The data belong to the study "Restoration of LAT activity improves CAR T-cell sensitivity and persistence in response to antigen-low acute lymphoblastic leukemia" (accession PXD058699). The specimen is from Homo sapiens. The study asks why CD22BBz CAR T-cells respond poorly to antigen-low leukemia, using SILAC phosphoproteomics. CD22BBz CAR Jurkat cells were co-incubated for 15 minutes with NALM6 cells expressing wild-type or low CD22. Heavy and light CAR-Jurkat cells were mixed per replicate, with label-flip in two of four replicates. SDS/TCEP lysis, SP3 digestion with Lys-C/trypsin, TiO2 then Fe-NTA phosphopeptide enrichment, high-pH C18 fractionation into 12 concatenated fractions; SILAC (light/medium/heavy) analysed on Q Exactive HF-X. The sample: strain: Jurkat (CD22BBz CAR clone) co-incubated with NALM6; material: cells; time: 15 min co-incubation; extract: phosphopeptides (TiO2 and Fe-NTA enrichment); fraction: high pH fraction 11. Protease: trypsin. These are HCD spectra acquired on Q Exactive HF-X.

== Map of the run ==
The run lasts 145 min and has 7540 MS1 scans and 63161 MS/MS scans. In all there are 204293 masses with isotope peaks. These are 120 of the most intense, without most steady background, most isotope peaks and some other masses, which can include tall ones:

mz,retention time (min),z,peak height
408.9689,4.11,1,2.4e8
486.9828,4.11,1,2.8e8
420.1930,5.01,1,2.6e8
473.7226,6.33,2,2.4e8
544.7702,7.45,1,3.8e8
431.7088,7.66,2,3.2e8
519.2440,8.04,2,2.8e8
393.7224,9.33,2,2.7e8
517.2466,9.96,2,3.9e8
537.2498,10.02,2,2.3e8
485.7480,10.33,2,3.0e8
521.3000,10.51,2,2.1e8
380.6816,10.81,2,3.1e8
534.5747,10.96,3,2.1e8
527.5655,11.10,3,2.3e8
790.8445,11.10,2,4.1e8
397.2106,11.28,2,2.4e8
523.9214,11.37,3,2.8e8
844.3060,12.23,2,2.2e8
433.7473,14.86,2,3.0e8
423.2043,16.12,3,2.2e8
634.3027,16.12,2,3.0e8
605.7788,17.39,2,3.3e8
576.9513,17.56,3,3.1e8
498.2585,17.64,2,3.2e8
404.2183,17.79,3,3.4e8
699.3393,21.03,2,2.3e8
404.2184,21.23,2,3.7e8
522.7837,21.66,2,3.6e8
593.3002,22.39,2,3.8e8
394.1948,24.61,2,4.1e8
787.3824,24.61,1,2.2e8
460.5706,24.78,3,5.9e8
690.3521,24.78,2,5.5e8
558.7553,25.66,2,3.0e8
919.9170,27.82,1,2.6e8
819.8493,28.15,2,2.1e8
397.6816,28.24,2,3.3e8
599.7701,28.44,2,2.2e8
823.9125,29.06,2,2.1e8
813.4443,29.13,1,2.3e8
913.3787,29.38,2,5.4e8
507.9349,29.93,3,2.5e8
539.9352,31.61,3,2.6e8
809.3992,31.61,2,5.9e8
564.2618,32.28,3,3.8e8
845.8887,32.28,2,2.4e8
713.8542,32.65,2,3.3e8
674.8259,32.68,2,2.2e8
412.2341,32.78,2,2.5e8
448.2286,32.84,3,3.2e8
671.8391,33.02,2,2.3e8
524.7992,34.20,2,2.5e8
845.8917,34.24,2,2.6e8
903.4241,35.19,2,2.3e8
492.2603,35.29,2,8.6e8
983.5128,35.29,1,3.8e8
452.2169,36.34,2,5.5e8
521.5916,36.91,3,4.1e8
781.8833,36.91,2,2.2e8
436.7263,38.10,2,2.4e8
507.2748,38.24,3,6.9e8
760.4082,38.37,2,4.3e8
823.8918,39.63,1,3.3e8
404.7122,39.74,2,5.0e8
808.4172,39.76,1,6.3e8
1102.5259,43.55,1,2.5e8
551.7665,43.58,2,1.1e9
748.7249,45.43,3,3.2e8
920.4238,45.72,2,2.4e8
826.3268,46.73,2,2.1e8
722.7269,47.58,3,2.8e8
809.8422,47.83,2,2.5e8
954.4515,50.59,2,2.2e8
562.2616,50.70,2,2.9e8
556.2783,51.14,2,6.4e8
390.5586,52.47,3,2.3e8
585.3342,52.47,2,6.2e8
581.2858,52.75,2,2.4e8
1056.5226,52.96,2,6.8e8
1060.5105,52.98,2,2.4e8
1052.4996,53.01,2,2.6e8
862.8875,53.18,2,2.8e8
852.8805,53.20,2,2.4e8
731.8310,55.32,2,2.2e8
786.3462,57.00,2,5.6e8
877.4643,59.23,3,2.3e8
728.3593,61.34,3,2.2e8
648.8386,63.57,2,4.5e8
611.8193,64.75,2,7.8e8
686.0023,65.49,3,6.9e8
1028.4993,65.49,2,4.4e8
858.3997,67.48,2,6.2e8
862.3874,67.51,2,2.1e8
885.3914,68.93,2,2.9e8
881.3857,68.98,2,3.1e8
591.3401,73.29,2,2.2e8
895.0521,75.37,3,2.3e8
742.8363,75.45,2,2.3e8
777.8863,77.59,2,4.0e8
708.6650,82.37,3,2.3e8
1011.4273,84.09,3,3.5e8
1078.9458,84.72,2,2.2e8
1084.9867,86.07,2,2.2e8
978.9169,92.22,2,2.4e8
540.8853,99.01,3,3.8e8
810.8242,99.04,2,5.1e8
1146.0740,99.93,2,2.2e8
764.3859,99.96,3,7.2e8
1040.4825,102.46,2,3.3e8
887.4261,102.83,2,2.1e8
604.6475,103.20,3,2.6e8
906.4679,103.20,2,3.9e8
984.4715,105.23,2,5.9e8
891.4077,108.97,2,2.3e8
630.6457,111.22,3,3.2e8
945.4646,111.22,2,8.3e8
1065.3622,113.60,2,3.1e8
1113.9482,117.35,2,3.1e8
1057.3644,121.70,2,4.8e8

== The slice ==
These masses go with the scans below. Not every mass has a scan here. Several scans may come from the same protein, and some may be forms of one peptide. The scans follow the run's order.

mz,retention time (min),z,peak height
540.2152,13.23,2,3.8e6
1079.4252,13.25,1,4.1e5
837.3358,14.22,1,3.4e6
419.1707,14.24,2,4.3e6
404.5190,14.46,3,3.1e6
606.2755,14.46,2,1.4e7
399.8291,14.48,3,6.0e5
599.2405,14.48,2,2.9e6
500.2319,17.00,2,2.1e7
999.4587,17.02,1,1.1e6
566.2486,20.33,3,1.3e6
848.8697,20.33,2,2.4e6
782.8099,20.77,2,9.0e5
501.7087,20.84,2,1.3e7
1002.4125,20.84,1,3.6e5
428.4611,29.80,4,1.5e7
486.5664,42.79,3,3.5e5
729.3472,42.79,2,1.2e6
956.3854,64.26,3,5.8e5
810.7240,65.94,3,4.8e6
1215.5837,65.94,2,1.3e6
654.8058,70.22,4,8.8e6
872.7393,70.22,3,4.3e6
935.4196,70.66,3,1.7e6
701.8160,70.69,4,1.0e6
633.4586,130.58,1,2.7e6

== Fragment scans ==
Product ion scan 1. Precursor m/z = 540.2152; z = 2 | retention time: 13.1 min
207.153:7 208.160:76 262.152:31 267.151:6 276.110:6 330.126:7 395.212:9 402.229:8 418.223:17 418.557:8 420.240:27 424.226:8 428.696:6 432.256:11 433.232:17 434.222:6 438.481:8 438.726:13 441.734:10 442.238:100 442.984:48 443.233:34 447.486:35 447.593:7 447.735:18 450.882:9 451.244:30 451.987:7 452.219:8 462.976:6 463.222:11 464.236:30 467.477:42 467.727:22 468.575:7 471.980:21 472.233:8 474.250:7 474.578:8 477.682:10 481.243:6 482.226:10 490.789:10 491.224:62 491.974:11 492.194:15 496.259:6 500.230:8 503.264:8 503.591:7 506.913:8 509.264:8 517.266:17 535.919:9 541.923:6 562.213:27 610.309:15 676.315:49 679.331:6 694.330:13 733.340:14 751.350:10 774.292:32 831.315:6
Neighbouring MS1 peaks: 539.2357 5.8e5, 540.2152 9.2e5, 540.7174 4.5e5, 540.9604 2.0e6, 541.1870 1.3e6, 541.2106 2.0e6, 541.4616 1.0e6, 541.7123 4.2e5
Leading candidate: R[+6.0201]S[+79.9663]YS[+79.9663]PDGK[+4.0251] [0.98]
Protein: Matrin-3 (MATR3, P43243)
Ion assignments: y2 +GK[+4.0251] = 208.160; y4 +PD = 420.240; b2 +R[+6.0201]S[+79.9663] = 330.126; y4-H2O = 402.229; b3-H3PO4 = 395.212; b4-H3PO4 = 562.213; b6-H3PO4 = 774.292; b7-H3PO4 = 831.315; prec-H3PO4++ = 491.224

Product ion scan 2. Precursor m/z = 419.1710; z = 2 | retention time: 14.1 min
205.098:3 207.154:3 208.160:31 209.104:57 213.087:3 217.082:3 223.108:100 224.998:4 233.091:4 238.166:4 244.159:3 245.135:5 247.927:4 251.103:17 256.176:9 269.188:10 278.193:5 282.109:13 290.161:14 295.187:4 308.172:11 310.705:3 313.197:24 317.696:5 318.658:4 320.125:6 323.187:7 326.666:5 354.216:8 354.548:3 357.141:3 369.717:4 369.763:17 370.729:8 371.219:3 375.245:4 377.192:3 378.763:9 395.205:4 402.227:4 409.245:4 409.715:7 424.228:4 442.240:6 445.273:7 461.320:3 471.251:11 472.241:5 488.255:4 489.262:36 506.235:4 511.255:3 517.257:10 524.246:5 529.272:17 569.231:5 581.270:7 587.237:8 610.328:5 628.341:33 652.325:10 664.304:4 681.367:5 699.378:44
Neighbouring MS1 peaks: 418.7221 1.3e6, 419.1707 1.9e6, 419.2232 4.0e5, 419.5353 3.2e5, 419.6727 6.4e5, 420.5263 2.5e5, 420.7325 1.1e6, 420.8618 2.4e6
Leading candidate: SYS[+79.9663]PDGK[+4.0251] [0.99]
Protein: Matrin-3 (MATR3, P43243)
Ion assignments: y2 +GK[+4.0251] = 208.160; y3 +D = 323.187; y5 +S[+79.9663]P = 587.237; b2 +SY = 251.103; y4-H2O = 402.227; y5-H3PO4 = 489.262; y5-H2O = 569.231; y5-H3PO4++ = 245.135; y6-H3PO4 = 652.325; y6-H3PO4++ = 326.666; b2-H2O = 233.091; b3-H3PO4 = 320.125; a2 = 223.108

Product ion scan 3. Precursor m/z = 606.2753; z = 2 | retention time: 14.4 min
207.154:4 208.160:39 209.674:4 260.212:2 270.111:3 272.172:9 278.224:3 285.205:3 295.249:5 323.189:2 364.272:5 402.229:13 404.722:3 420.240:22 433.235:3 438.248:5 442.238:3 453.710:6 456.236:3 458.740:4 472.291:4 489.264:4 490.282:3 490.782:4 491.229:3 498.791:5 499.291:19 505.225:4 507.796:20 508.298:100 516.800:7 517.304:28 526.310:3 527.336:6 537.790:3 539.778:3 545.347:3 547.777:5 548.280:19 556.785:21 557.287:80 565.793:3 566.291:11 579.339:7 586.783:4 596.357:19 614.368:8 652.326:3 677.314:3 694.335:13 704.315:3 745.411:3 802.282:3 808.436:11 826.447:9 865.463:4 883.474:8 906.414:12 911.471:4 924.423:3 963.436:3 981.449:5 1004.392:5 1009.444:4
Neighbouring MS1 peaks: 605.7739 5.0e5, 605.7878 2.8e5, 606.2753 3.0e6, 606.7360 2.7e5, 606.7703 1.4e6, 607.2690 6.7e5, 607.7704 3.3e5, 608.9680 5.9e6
Leading candidate: K[+4.0251]R[+6.0201]S[+79.9663]YS[+79.9663]PDGK[+4.0251] [0.99]
Protein: Matrin-3 (MATR3, P43243)
Ion assignments: y2 +GK[+4.0251] = 208.160; y3 +D = 323.189; y4 +P = 420.240; b2 +K[+4.0251]R[+6.0201] = 295.249; b7 = 1004.392; y4-H2O = 402.229; y5-H3PO4 = 489.264; y6-H3PO4 = 652.326; y8-H3PO4 = 981.449; y8-H3PO4++ = 491.229; b2-NH3 = 278.224; b3-H3PO4 = 364.272; b4-H3PO4 = 527.336; b5-H3PO4 = 694.335; b7-H3PO4 = 906.414; b7-H3PO4++ = 453.710; b8-H3PO4 = 963.436; prec-H3PO4++ = 557.287; PDG internal = 270.111

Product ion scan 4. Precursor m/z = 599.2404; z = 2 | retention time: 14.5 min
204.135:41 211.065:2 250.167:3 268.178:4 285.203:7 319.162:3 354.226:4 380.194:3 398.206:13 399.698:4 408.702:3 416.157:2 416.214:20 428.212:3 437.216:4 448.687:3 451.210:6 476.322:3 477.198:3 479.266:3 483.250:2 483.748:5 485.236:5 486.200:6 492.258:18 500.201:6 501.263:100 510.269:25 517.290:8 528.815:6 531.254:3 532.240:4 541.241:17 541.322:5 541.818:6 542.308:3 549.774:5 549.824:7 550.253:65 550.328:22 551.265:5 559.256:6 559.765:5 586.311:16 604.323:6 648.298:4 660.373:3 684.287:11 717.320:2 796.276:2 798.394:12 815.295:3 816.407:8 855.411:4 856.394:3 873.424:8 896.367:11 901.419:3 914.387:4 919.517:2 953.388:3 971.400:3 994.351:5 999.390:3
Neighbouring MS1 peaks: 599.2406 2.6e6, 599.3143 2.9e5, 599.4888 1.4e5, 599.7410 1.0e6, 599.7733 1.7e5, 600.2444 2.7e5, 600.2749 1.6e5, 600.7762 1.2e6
Leading candidate: KRS[+79.9663]YS[+79.9663]PDGK [0.99]
Protein: Matrin-3 (MATR3, P43243)
Ion assignments: y2 +GK = 204.135; y3 +D = 319.162; y4 +P = 416.214; b2 +KR = 285.203; b7 = 994.351; y4-H2O = 398.206; y5-H3PO4 = 485.236; y6-H3PO4 = 648.298; y7-H3PO4 = 815.295; y8-H3PO4 = 971.400; y8-H3PO4++ = 486.200; b2-NH3 = 268.178; b3-H3PO4 = 354.226; b4-H3PO4 = 517.290; b5-H3PO4 = 684.287; b7-H3PO4 = 896.367; b7-H3PO4++ = 448.687; b8-H3PO4 = 953.388; b8-H3PO4++ = 477.198; prec-H3PO4++ = 550.253

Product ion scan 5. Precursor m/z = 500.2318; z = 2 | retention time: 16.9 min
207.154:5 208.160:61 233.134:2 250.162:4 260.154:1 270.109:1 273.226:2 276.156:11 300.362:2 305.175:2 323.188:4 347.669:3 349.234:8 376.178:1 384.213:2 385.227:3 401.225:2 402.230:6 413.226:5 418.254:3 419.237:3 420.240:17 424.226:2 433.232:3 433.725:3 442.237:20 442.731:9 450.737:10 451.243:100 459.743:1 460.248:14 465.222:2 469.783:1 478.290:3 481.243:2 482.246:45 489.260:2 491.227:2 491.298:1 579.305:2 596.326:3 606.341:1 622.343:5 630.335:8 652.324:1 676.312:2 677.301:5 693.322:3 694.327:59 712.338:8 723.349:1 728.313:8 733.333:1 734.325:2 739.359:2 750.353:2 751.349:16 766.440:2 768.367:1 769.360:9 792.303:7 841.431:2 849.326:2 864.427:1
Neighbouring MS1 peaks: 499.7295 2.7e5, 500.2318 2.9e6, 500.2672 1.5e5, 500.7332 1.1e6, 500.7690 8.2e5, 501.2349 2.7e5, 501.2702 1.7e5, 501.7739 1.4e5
Against scan 1, this peptide measures about 79.97 Da lighter. Shared peaks include that scan's y2 and y4. Moved by the same mass: scan 1's b2 to 250.162.
Leading candidate: R[+6.0201]SYS[+79.9663]PDGK[+4.0251] [0.99]
Protein: Matrin-3 (MATR3, P43243)
Ion assignments: y2 +GK[+4.0251] = 208.160; y3 +D = 323.188; y4 +P = 420.240; b2 +R[+6.0201]S = 250.162; b3 +Y = 413.226; b6 +S[+79.9663]PD = 792.303; b7 +G = 849.326; y3-H2O = 305.175; y4-H2O = 402.230; y5-H3PO4 = 489.260; y6-H3PO4 = 652.324; y7-H3PO4 = 739.359; b2-NH3 = 233.134; b4-H3PO4 = 482.246; b5-H3PO4 = 579.305; b6-H3PO4 = 694.327; b6-H3PO4++ = 347.669; b7-H3PO4 = 751.349; b7-H3PO4++ = 376.178; a3 = 385.227; prec-H3PO4++ = 451.243; prec-H2O++ = 491.227; PDG internal = 270.109

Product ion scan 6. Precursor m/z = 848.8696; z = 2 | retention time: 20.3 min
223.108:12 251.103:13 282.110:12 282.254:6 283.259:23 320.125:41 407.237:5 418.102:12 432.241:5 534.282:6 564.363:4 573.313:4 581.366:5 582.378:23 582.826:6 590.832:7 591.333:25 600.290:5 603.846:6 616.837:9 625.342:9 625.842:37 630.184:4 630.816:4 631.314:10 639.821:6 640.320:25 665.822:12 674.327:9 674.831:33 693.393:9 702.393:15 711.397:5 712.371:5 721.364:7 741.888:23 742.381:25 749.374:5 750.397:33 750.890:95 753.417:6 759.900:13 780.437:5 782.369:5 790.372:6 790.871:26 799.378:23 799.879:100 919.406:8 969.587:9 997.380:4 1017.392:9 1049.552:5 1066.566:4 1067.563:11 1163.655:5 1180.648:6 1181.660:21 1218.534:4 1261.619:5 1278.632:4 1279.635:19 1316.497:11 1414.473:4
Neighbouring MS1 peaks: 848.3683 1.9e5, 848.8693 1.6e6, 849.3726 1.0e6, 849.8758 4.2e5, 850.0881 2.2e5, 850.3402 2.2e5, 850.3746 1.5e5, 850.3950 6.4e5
Leading candidate: SYS[+79.9663]PDGK[+4.0251]ES[+79.9663]PSDK[+4.0251]K[+4.0251] [0.98]
Protein: Matrin-3 (MATR3, P43243)
Ion assignments: y2 +K[+4.0251]K[+4.0251] = 283.259; y5 +PSD = 582.378; y6 +S[+79.9663] = 749.374; y9 +GK[+4.0251]E = 1067.563; y9++ = 534.282; y11 +PD = 1279.635; y11++ = 640.320; b2 +SY = 251.103; b3 +S[+79.9663] = 418.102; b5 +PD = 630.184; b12 = 1414.473; y5-H2O = 564.363; y7-H3PO4 = 780.437; y9-H3PO4 = 969.587; y9-H2O = 1049.552; y11-H3PO4 = 1181.660; y11-H2O = 1261.619; y11-H3PO4++ = 591.333; y11-H2O++ = 631.314; y12-H3PO4++ = 674.831; b3-H3PO4 = 320.125; b9-H3PO4 = 1017.392; b12-H3PO4 = 1316.497; a2 = 223.108; prec-H3PO4++ = 799.879; PSDK[+4.0251] internal = 432.241

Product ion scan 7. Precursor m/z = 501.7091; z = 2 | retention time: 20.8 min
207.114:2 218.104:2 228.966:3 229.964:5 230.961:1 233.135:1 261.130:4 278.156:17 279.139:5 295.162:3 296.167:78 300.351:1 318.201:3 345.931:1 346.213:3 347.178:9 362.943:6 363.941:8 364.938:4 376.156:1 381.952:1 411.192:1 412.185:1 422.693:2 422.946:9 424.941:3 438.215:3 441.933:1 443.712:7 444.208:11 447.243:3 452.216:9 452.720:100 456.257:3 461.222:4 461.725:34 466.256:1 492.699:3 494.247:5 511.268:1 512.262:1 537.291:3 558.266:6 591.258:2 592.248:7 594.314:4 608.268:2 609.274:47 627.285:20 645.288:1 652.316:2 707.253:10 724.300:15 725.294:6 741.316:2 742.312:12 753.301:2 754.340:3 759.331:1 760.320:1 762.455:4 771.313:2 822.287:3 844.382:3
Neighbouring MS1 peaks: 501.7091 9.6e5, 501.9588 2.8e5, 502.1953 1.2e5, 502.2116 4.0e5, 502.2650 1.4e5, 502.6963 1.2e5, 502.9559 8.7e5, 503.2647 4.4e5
Leading candidate: R[+6.0201]DS[+79.9663]FDDR[+6.0201] [0.99]
Protein: Matrin-3 (MATR3, P43243)
Ion assignments: y2 +DR[+6.0201] = 296.167; y3 +D = 411.192; y4 +F = 558.266; b2 +R[+6.0201]D = 278.156; b5 +S[+79.9663]FD = 707.253; b6 +D = 822.287; y2-NH3 = 279.139; y5-H3PO4 = 627.285; y6-H3PO4 = 742.312; b2-NH3 = 261.130; b3-H3PO4 = 347.178; b4-H3PO4 = 494.247; b5-H3PO4 = 609.274; b6-H3PO4 = 724.300; prec-H3PO4++ = 452.720; prec-H2O++ = 492.699

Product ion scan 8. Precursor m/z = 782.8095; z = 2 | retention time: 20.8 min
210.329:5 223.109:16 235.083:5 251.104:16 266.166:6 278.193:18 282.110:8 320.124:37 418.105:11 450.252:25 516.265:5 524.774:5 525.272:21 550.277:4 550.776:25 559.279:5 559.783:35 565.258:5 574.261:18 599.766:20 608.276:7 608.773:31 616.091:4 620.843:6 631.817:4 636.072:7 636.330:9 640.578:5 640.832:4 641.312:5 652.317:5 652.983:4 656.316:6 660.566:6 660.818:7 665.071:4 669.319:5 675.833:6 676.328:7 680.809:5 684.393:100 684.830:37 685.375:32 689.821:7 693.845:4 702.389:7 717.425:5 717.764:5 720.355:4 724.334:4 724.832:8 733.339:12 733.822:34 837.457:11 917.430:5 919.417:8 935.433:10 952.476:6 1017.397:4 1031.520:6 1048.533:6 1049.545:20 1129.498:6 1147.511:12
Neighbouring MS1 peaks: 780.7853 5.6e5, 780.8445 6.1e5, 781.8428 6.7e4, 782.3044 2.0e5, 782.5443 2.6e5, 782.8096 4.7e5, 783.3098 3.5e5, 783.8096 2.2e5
Relative to scan 6, the neutral mass is about 132.12 Da lighter. Shared peaks include that scan's b2 and b3. Shifted by that mass, divided by the ion's charge: scan 6's y5 to 450.252 (y4 here), y9 to 935.433 (y8 here), y11 to 1147.511 (y10 here), y11++ to 574.261 (y10++ here).
Leading candidate: SYS[+79.9663]PDGK[+4.0251]ES[+79.9663]PSDK[+4.0251] [0.99]
Protein: Matrin-3 (MATR3, P43243)
Ion assignments: y2 +DK[+4.0251] = 266.166; y4 +PS = 450.252; y8 = 935.433; y10 +PD = 1147.511; y10++ = 574.261; b2 +SY = 251.104; b3 +S[+79.9663] = 418.105; y8-H3PO4 = 837.457; y8-H2O = 917.430; y9-H3PO4 = 952.476; y10-H3PO4 = 1049.545; y10-H2O = 1129.498; y10-H3PO4++ = 525.272; y10-H2O++ = 565.258; y11-H3PO4++ = 608.773; b3-H3PO4 = 320.124; b9-H3PO4 = 1017.397; a2 = 223.109; prec-H3PO4++ = 733.822

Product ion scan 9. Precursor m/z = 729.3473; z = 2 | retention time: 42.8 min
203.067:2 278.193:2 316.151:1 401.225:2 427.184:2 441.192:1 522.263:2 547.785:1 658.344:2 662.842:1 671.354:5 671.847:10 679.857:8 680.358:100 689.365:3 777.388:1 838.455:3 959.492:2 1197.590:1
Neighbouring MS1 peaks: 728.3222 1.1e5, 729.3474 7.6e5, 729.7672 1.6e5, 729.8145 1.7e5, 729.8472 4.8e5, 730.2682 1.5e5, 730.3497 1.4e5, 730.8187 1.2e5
Leading candidate: R[+6.0201]TEEGPTLS[+79.9663]YGR[+6.0201] [0.85]
Protein: Matrin-3 (MATR3, P43243)
Ion assignments: y3 +YGR[+6.0201] = 401.225; b4 = 522.263; b7 +GPT = 777.388; y8-H3PO4 = 838.455; y11-H3PO4 = 1197.590; b9-H3PO4 = 959.492; prec-H3PO4++ = 680.358

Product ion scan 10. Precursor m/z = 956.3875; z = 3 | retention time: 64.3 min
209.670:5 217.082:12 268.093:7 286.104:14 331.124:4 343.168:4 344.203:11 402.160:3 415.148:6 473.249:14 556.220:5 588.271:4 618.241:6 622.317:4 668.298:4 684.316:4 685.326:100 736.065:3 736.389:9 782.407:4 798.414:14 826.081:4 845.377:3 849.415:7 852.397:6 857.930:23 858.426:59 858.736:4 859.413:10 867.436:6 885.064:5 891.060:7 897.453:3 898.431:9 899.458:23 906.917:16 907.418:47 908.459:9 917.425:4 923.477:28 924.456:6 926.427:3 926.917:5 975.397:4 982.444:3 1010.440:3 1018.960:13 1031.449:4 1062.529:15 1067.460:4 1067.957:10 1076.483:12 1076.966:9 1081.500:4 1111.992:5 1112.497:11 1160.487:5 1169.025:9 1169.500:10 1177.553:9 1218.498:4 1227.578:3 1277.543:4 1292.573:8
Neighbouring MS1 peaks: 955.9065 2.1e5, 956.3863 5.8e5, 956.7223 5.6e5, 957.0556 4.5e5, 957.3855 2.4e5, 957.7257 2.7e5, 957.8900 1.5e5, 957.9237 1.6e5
Leading candidate: DTSENADGQS[+79.9663]DENK[+4.0251]DDYTIPDEYR[+6.0201] [0.99]
Protein: Matrin-3 (MATR3, P43243)
Ion assignments: y2 +YR[+6.0201] = 344.203; y3 +E = 473.249; y4 +D = 588.271; y5 +P = 685.326; y5++ = 343.168; y6 +I = 798.414; y7 +T = 899.458; y8 +Y = 1062.529; y9 +D = 1177.553; y10 +D = 1292.573; y15++ = 975.397; y17++ +GQ = 1067.957; b2 +DT = 217.082; b6 = 618.241; y5-NH3 = 668.298; y15-H3PO4++ = 926.427; y17-H3PO4++ = 1018.960; y18-H3PO4++ = 1076.483; y19-H3PO4++ = 1111.992; y20-H3PO4++ = 1169.025; b3-H2O = 286.104; b4-H2O = 415.148; SEN internal = 331.124; y19-H3PO4++ M+1 = 1112.497

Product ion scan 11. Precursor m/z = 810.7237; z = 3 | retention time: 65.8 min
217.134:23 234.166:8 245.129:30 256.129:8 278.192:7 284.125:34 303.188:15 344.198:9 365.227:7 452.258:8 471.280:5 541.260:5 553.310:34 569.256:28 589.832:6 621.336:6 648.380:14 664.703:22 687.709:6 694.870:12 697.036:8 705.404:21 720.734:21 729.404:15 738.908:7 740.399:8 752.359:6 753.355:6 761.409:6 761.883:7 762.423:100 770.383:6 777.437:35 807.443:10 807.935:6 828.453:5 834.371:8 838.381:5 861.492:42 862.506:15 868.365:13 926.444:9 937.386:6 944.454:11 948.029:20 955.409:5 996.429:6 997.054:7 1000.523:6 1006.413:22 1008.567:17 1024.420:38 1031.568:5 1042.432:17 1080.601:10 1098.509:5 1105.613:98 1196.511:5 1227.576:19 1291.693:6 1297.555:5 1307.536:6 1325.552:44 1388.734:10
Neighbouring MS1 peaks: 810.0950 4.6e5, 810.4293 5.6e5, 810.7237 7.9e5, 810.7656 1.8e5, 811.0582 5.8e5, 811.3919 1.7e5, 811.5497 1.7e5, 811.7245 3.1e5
Leading candidate: R[+6.0201]AS[+79.9663]PAPSDSSPGEPFVGGPVSSPR[+6.0201] [0.99]
Protein: PH domain leucine-rich repeat-containing protein phosphatase 1 (PHLPP1, O60346)
Ion assignments: y2 +PR[+6.0201] = 278.192; y3 +S = 365.227; y4 +S = 452.258; y6 +PV = 648.380; y7 +G = 705.404; y8 +G = 762.423; y9 +V = 861.492; y10 +F = 1008.567; y11 +P = 1105.613; y11++ = 553.310; y14 +PGE = 1388.734; y14++ = 694.870; b2 +R[+6.0201]A = 234.166; b5 +S[+79.9663]PA = 569.256; b8 +PSD = 868.365; b9 +S = 955.409; b10 +S = 1042.432; b12 +PG = 1196.511; b13 +E = 1325.552; y7-H2O++ = 344.198; b3-H3PO4 = 303.188; b5-H3PO4 = 471.280; b9-H2O = 937.386; b10-H3PO4 = 944.454; b10-H2O = 1024.420; b13-H3PO4 = 1227.576; b13-H2O = 1307.536; a5 = 541.260; a13 = 1297.555; PF-CO internal = 217.134; PF internal = 245.129; APS internal = 256.129; PGE internal = 284.125

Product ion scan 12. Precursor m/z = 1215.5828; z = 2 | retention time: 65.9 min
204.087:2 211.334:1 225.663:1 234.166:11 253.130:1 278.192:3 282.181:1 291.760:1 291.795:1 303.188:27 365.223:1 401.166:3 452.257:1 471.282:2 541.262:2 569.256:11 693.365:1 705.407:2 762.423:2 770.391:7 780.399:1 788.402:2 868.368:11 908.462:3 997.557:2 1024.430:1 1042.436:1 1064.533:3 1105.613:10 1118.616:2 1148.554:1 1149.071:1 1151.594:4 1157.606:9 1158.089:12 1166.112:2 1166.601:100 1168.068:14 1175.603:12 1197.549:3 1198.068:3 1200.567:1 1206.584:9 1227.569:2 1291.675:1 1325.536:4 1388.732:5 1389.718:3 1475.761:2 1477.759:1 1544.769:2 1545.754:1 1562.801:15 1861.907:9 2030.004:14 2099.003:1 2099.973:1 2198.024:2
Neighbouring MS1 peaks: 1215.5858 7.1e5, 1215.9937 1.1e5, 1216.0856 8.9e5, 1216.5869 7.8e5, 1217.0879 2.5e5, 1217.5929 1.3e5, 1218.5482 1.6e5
The same neutral mass as scan 11, in a different charge state and at about the same time. Shared peaks include that scan's b10, y2, y3, y4, y7, y8, y11 and y14.
Leading candidate: R[+6.0201]AS[+79.9663]PAPSDSSPGEPFVGGPVSSPR[+6.0201] [0.99]
Protein: PH domain leucine-rich repeat-containing protein phosphatase 1 (PHLPP1, O60346)
Ion assignments: y2 +PR[+6.0201] = 278.192; y3 +S = 365.223; y4 +S = 452.257; y7 +GPV = 705.407; y8 +G = 762.423; y11 +PFV = 1105.613; y13 +GE = 1291.675; y14 +P = 1388.732; y15 +S = 1475.761; y16 +S = 1562.801; y19 +PSD = 1861.907; y21 +PA = 2030.004; b2 +R[+6.0201]A = 234.166; b3 +S[+79.9663] = 401.166; b5 +PA = 569.256; b8 +PSD = 868.368; b10 +SS = 1042.436; y22-H3PO4 = 2099.003; b3-H3PO4 = 303.188; b5-H3PO4 = 471.282; b8-H3PO4 = 770.391; b10-H2O = 1024.430; b13-H3PO4 = 1227.569; a5 = 541.262; prec-H3PO4++ = 1166.601; prec-H2O++ = 1206.584

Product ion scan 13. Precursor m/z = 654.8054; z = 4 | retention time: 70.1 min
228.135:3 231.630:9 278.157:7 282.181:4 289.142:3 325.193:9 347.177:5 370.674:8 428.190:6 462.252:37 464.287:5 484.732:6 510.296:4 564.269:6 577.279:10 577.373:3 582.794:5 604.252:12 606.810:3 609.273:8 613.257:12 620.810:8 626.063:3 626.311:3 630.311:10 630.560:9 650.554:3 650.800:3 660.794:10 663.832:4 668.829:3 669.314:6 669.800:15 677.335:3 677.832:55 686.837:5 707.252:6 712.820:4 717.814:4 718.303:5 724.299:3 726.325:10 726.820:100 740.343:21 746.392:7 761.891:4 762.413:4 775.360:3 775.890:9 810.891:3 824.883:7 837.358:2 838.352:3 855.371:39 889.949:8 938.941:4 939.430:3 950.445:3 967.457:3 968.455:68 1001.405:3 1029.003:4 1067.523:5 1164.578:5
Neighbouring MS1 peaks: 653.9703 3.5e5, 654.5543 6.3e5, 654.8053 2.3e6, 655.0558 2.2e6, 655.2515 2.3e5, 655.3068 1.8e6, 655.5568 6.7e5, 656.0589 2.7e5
Leading candidate: R[+6.0201]DS[+79.9663]FDDR[+6.0201]GPSLNPVLDYDHGSR[+6.0201] [0.99]
Protein: Matrin-3 (MATR3, P43243)
Ion assignments: y3 +GSR[+6.0201] = 325.193; y4 +H = 462.252; y4++ = 231.630; y5 +D = 577.279; y5++ = 289.142; y6 +Y = 740.343; y6++ = 370.674; y7 +D = 855.371; y7++ = 428.190; y8 +L = 968.455; y8++ = 484.732; y9 +V = 1067.523; y10 +P = 1164.578; y10++ = 582.794; b2 +R[+6.0201]D = 278.157; b5 +S[+79.9663]FD = 707.252; b10++ = 613.257; b11++ +L = 669.800; b12++ +N = 726.820; b14++ +PV = 824.883; b16++ +LD = 938.941; y7-H2O = 837.358; y7-NH3 = 838.352; y8-H2O = 950.445; b3-H3PO4 = 347.177; b5-H3PO4 = 609.273; b6-H3PO4 = 724.299; b10-H3PO4++ = 564.269; b10-H2O++ = 604.252; b11-H3PO4++ = 620.810; b11-H2O++ = 660.794; b12-H3PO4++ = 677.832; b12-H2O++ = 717.814; b12-NH3++ = 718.303; b14-H3PO4++ = 775.890; b16-H3PO4++ = 889.949; b18-H3PO4++ = 1029.003; prec-H3PO4++++ = 630.311; prec-NH3++++ = 650.554; LN internal = 228.135; prec-H3PO4++++ M+1 = 630.560; prec-NH3++++ M+1 = 650.800

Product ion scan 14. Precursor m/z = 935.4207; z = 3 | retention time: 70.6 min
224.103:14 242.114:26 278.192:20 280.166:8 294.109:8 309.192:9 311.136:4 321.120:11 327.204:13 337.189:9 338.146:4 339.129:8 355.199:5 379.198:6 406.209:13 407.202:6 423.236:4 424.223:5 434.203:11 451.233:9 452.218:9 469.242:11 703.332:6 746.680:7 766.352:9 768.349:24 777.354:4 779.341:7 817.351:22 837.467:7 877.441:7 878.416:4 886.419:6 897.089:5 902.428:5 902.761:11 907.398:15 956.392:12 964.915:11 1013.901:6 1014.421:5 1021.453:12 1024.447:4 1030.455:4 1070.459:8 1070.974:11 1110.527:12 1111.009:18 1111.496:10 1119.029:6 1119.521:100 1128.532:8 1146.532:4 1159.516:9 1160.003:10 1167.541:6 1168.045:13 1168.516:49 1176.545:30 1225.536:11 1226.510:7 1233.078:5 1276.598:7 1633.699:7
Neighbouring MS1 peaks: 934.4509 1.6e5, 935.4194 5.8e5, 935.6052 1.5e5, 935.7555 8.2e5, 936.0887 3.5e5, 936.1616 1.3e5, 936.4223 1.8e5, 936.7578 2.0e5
Leading candidate: GPSLNPVLDYDHGSR[+6.0201]S[+79.9663]QESGYYDR[+6.0201] [0.50] / GPSLNPVLDYDHGS[+79.9663]R[+6.0201]SQESGYYDR[+6.0201] [0.35]
The fragments leave the site open.
Protein: Matrin-3 (MATR3, P43243)
Ion assignments (best match): y6 = 766.352; y13 = 1633.699; y13++ = 817.351; y15++ +YD = 956.392; y16++ +D = 1013.901; y17++ +L = 1070.459; y19++ +PV = 1168.516; y20++ +N = 1225.536; b3 +GPS = 242.114; b4 +L = 355.199; b5 +N = 469.242; y13-H3PO4++ = 768.349; y15-H3PO4++ = 907.398; y16-H3PO4++ = 964.915; y17-H3PO4++ = 1021.453; y18-H3PO4++ = 1070.974; y19-H3PO4++ = 1119.521; y19-H2O++ = 1159.516; y19-NH3++ = 1160.003; y20-H3PO4++ = 1176.545; y21-H3PO4++ = 1233.078; y22-H3PO4++ = 1276.598; b3-H2O = 224.103; b4-H2O = 337.189; b5-H2O = 451.233; b5-NH3 = 452.218; a4 = 327.204; prec-H3PO4+++ = 902.761; PVLDYD internal = 703.332

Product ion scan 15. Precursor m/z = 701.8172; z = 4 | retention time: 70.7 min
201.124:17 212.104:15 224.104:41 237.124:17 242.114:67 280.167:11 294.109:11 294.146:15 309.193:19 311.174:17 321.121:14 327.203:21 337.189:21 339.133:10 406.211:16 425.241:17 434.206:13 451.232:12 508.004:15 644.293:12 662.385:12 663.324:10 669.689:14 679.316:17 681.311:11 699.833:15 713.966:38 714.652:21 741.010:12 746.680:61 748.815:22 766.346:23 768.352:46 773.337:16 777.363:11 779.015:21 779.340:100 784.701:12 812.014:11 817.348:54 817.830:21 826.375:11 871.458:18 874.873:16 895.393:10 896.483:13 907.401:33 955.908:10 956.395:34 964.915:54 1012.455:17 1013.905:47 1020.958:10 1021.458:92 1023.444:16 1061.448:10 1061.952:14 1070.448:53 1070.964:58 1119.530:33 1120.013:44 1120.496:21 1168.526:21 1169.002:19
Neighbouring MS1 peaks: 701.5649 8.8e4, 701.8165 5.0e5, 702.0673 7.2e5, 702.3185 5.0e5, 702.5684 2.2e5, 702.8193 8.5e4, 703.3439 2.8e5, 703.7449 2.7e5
Leading candidate: GPSLNPVLDYDHGSR[+6.0201]S[+79.9663]QESGYYDR[+6.0201] [0.60] / GPSLNPVLDYDHGS[+79.9663]R[+6.0201]SQESGYYDR[+6.0201] [0.40]
The fragments leave the site open.
Protein: Matrin-3 (MATR3, P43243)
Ion assignments (best match): y5 = 679.316; y6 +S = 766.346; y7 +E = 895.393; y8 +Q = 1023.444; y12++ = 748.815; y13++ +H = 817.348; y15++ +YD = 956.395; y16++ +D = 1013.905; y17++ +L = 1070.448; y17+++ = 713.966; y19+++ +PV = 779.340; b3 +GPS = 242.114; y12-H3PO4++ = 699.833; y13-H3PO4++ = 768.352; y15-H3PO4++ = 907.401; y16-H3PO4++ = 964.915; y17-H3PO4++ = 1021.458; y17-H2O++ = 1061.448; y19-H3PO4++ = 1119.530; b3-H2O = 224.104; b4-H2O = 337.189; b5-H2O = 451.232; SL internal = 201.124; NP internal = 212.104; NPV internal = 311.174; PVLD internal = 425.241; y17-H2O++ M+1 = 1061.952

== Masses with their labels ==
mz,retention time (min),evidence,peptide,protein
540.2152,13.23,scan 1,R[+6.0201]S[+79.9663]YS[+79.9663]PDGK[+4.0251],MATR3
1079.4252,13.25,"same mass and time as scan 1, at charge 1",R[+6.0201]S[+79.9663]YS[+79.9663]PDGK[+4.0251],MATR3
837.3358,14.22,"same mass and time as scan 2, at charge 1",SYS[+79.9663]PDGK[+4.0251],MATR3
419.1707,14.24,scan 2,SYS[+79.9663]PDGK[+4.0251],MATR3
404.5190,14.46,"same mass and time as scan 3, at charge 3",K[+4.0251]R[+6.0201]S[+79.9663]YS[+79.9663]PDGK[+4.0251],MATR3
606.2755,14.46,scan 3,K[+4.0251]R[+6.0201]S[+79.9663]YS[+79.9663]PDGK[+4.0251],MATR3
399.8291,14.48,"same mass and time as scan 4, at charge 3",KRS[+79.9663]YS[+79.9663]PDGK,MATR3
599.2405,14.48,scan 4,KRS[+79.9663]YS[+79.9663]PDGK,MATR3
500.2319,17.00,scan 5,R[+6.0201]SYS[+79.9663]PDGK[+4.0251],MATR3
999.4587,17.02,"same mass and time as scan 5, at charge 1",R[+6.0201]SYS[+79.9663]PDGK[+4.0251],MATR3
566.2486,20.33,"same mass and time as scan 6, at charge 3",SYS[+79.9663]PDGK[+4.0251]ES[+79.9663]PSDK[+4.0251]K[+4.0251],MATR3
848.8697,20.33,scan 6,SYS[+79.9663]PDGK[+4.0251]ES[+79.9663]PSDK[+4.0251]K[+4.0251],MATR3
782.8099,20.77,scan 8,SYS[+79.9663]PDGK[+4.0251]ES[+79.9663]PSDK[+4.0251],MATR3
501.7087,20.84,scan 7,R[+6.0201]DS[+79.9663]FDDR[+6.0201],MATR3
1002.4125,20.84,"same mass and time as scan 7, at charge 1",R[+6.0201]DS[+79.9663]FDDR[+6.0201],MATR3
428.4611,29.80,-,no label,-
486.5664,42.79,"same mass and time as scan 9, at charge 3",R[+6.0201]TEEGPTLS[+79.9663]YGR[+6.0201],MATR3
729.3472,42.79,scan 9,R[+6.0201]TEEGPTLS[+79.9663]YGR[+6.0201],MATR3
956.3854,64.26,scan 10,DTSENADGQS[+79.9663]DENK[+4.0251]DDYTIPDEYR[+6.0201],MATR3
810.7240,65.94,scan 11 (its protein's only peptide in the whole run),R[+6.0201]AS[+79.9663]PAPSDSSPGEPFVGGPVSSPR[+6.0201],PHLPP1 (rests on one peptide)
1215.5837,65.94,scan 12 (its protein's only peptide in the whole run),R[+6.0201]AS[+79.9663]PAPSDSSPGEPFVGGPVSSPR[+6.0201],PHLPP1 (rests on one peptide)
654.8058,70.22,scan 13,R[+6.0201]DS[+79.9663]FDDR[+6.0201]GPSLNPVLDYDHGSR[+6.0201],MATR3
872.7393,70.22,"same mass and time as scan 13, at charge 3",R[+6.0201]DS[+79.9663]FDDR[+6.0201]GPSLNPVLDYDHGSR[+6.0201],MATR3
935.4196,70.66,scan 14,GPSLNPVLDYDHGSR[+6.0201]S[+79.9663]QESGYYDR[+6.0201] (site uncertain),MATR3
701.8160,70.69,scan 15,GPSLNPVLDYDHGSR[+6.0201]S[+79.9663]QESGYYDR[+6.0201] (site uncertain),MATR3
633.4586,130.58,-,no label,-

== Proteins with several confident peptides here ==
- Scans 1, 2, 3, 4, 5, 6, 7, 8, 9, 10, 13, 14 and 15: 10 peptides of Matrin-3 (MATR3, P43243). These scans cover residues 149-160, 186-216, 594-609 and 757-780 of its 847 residues.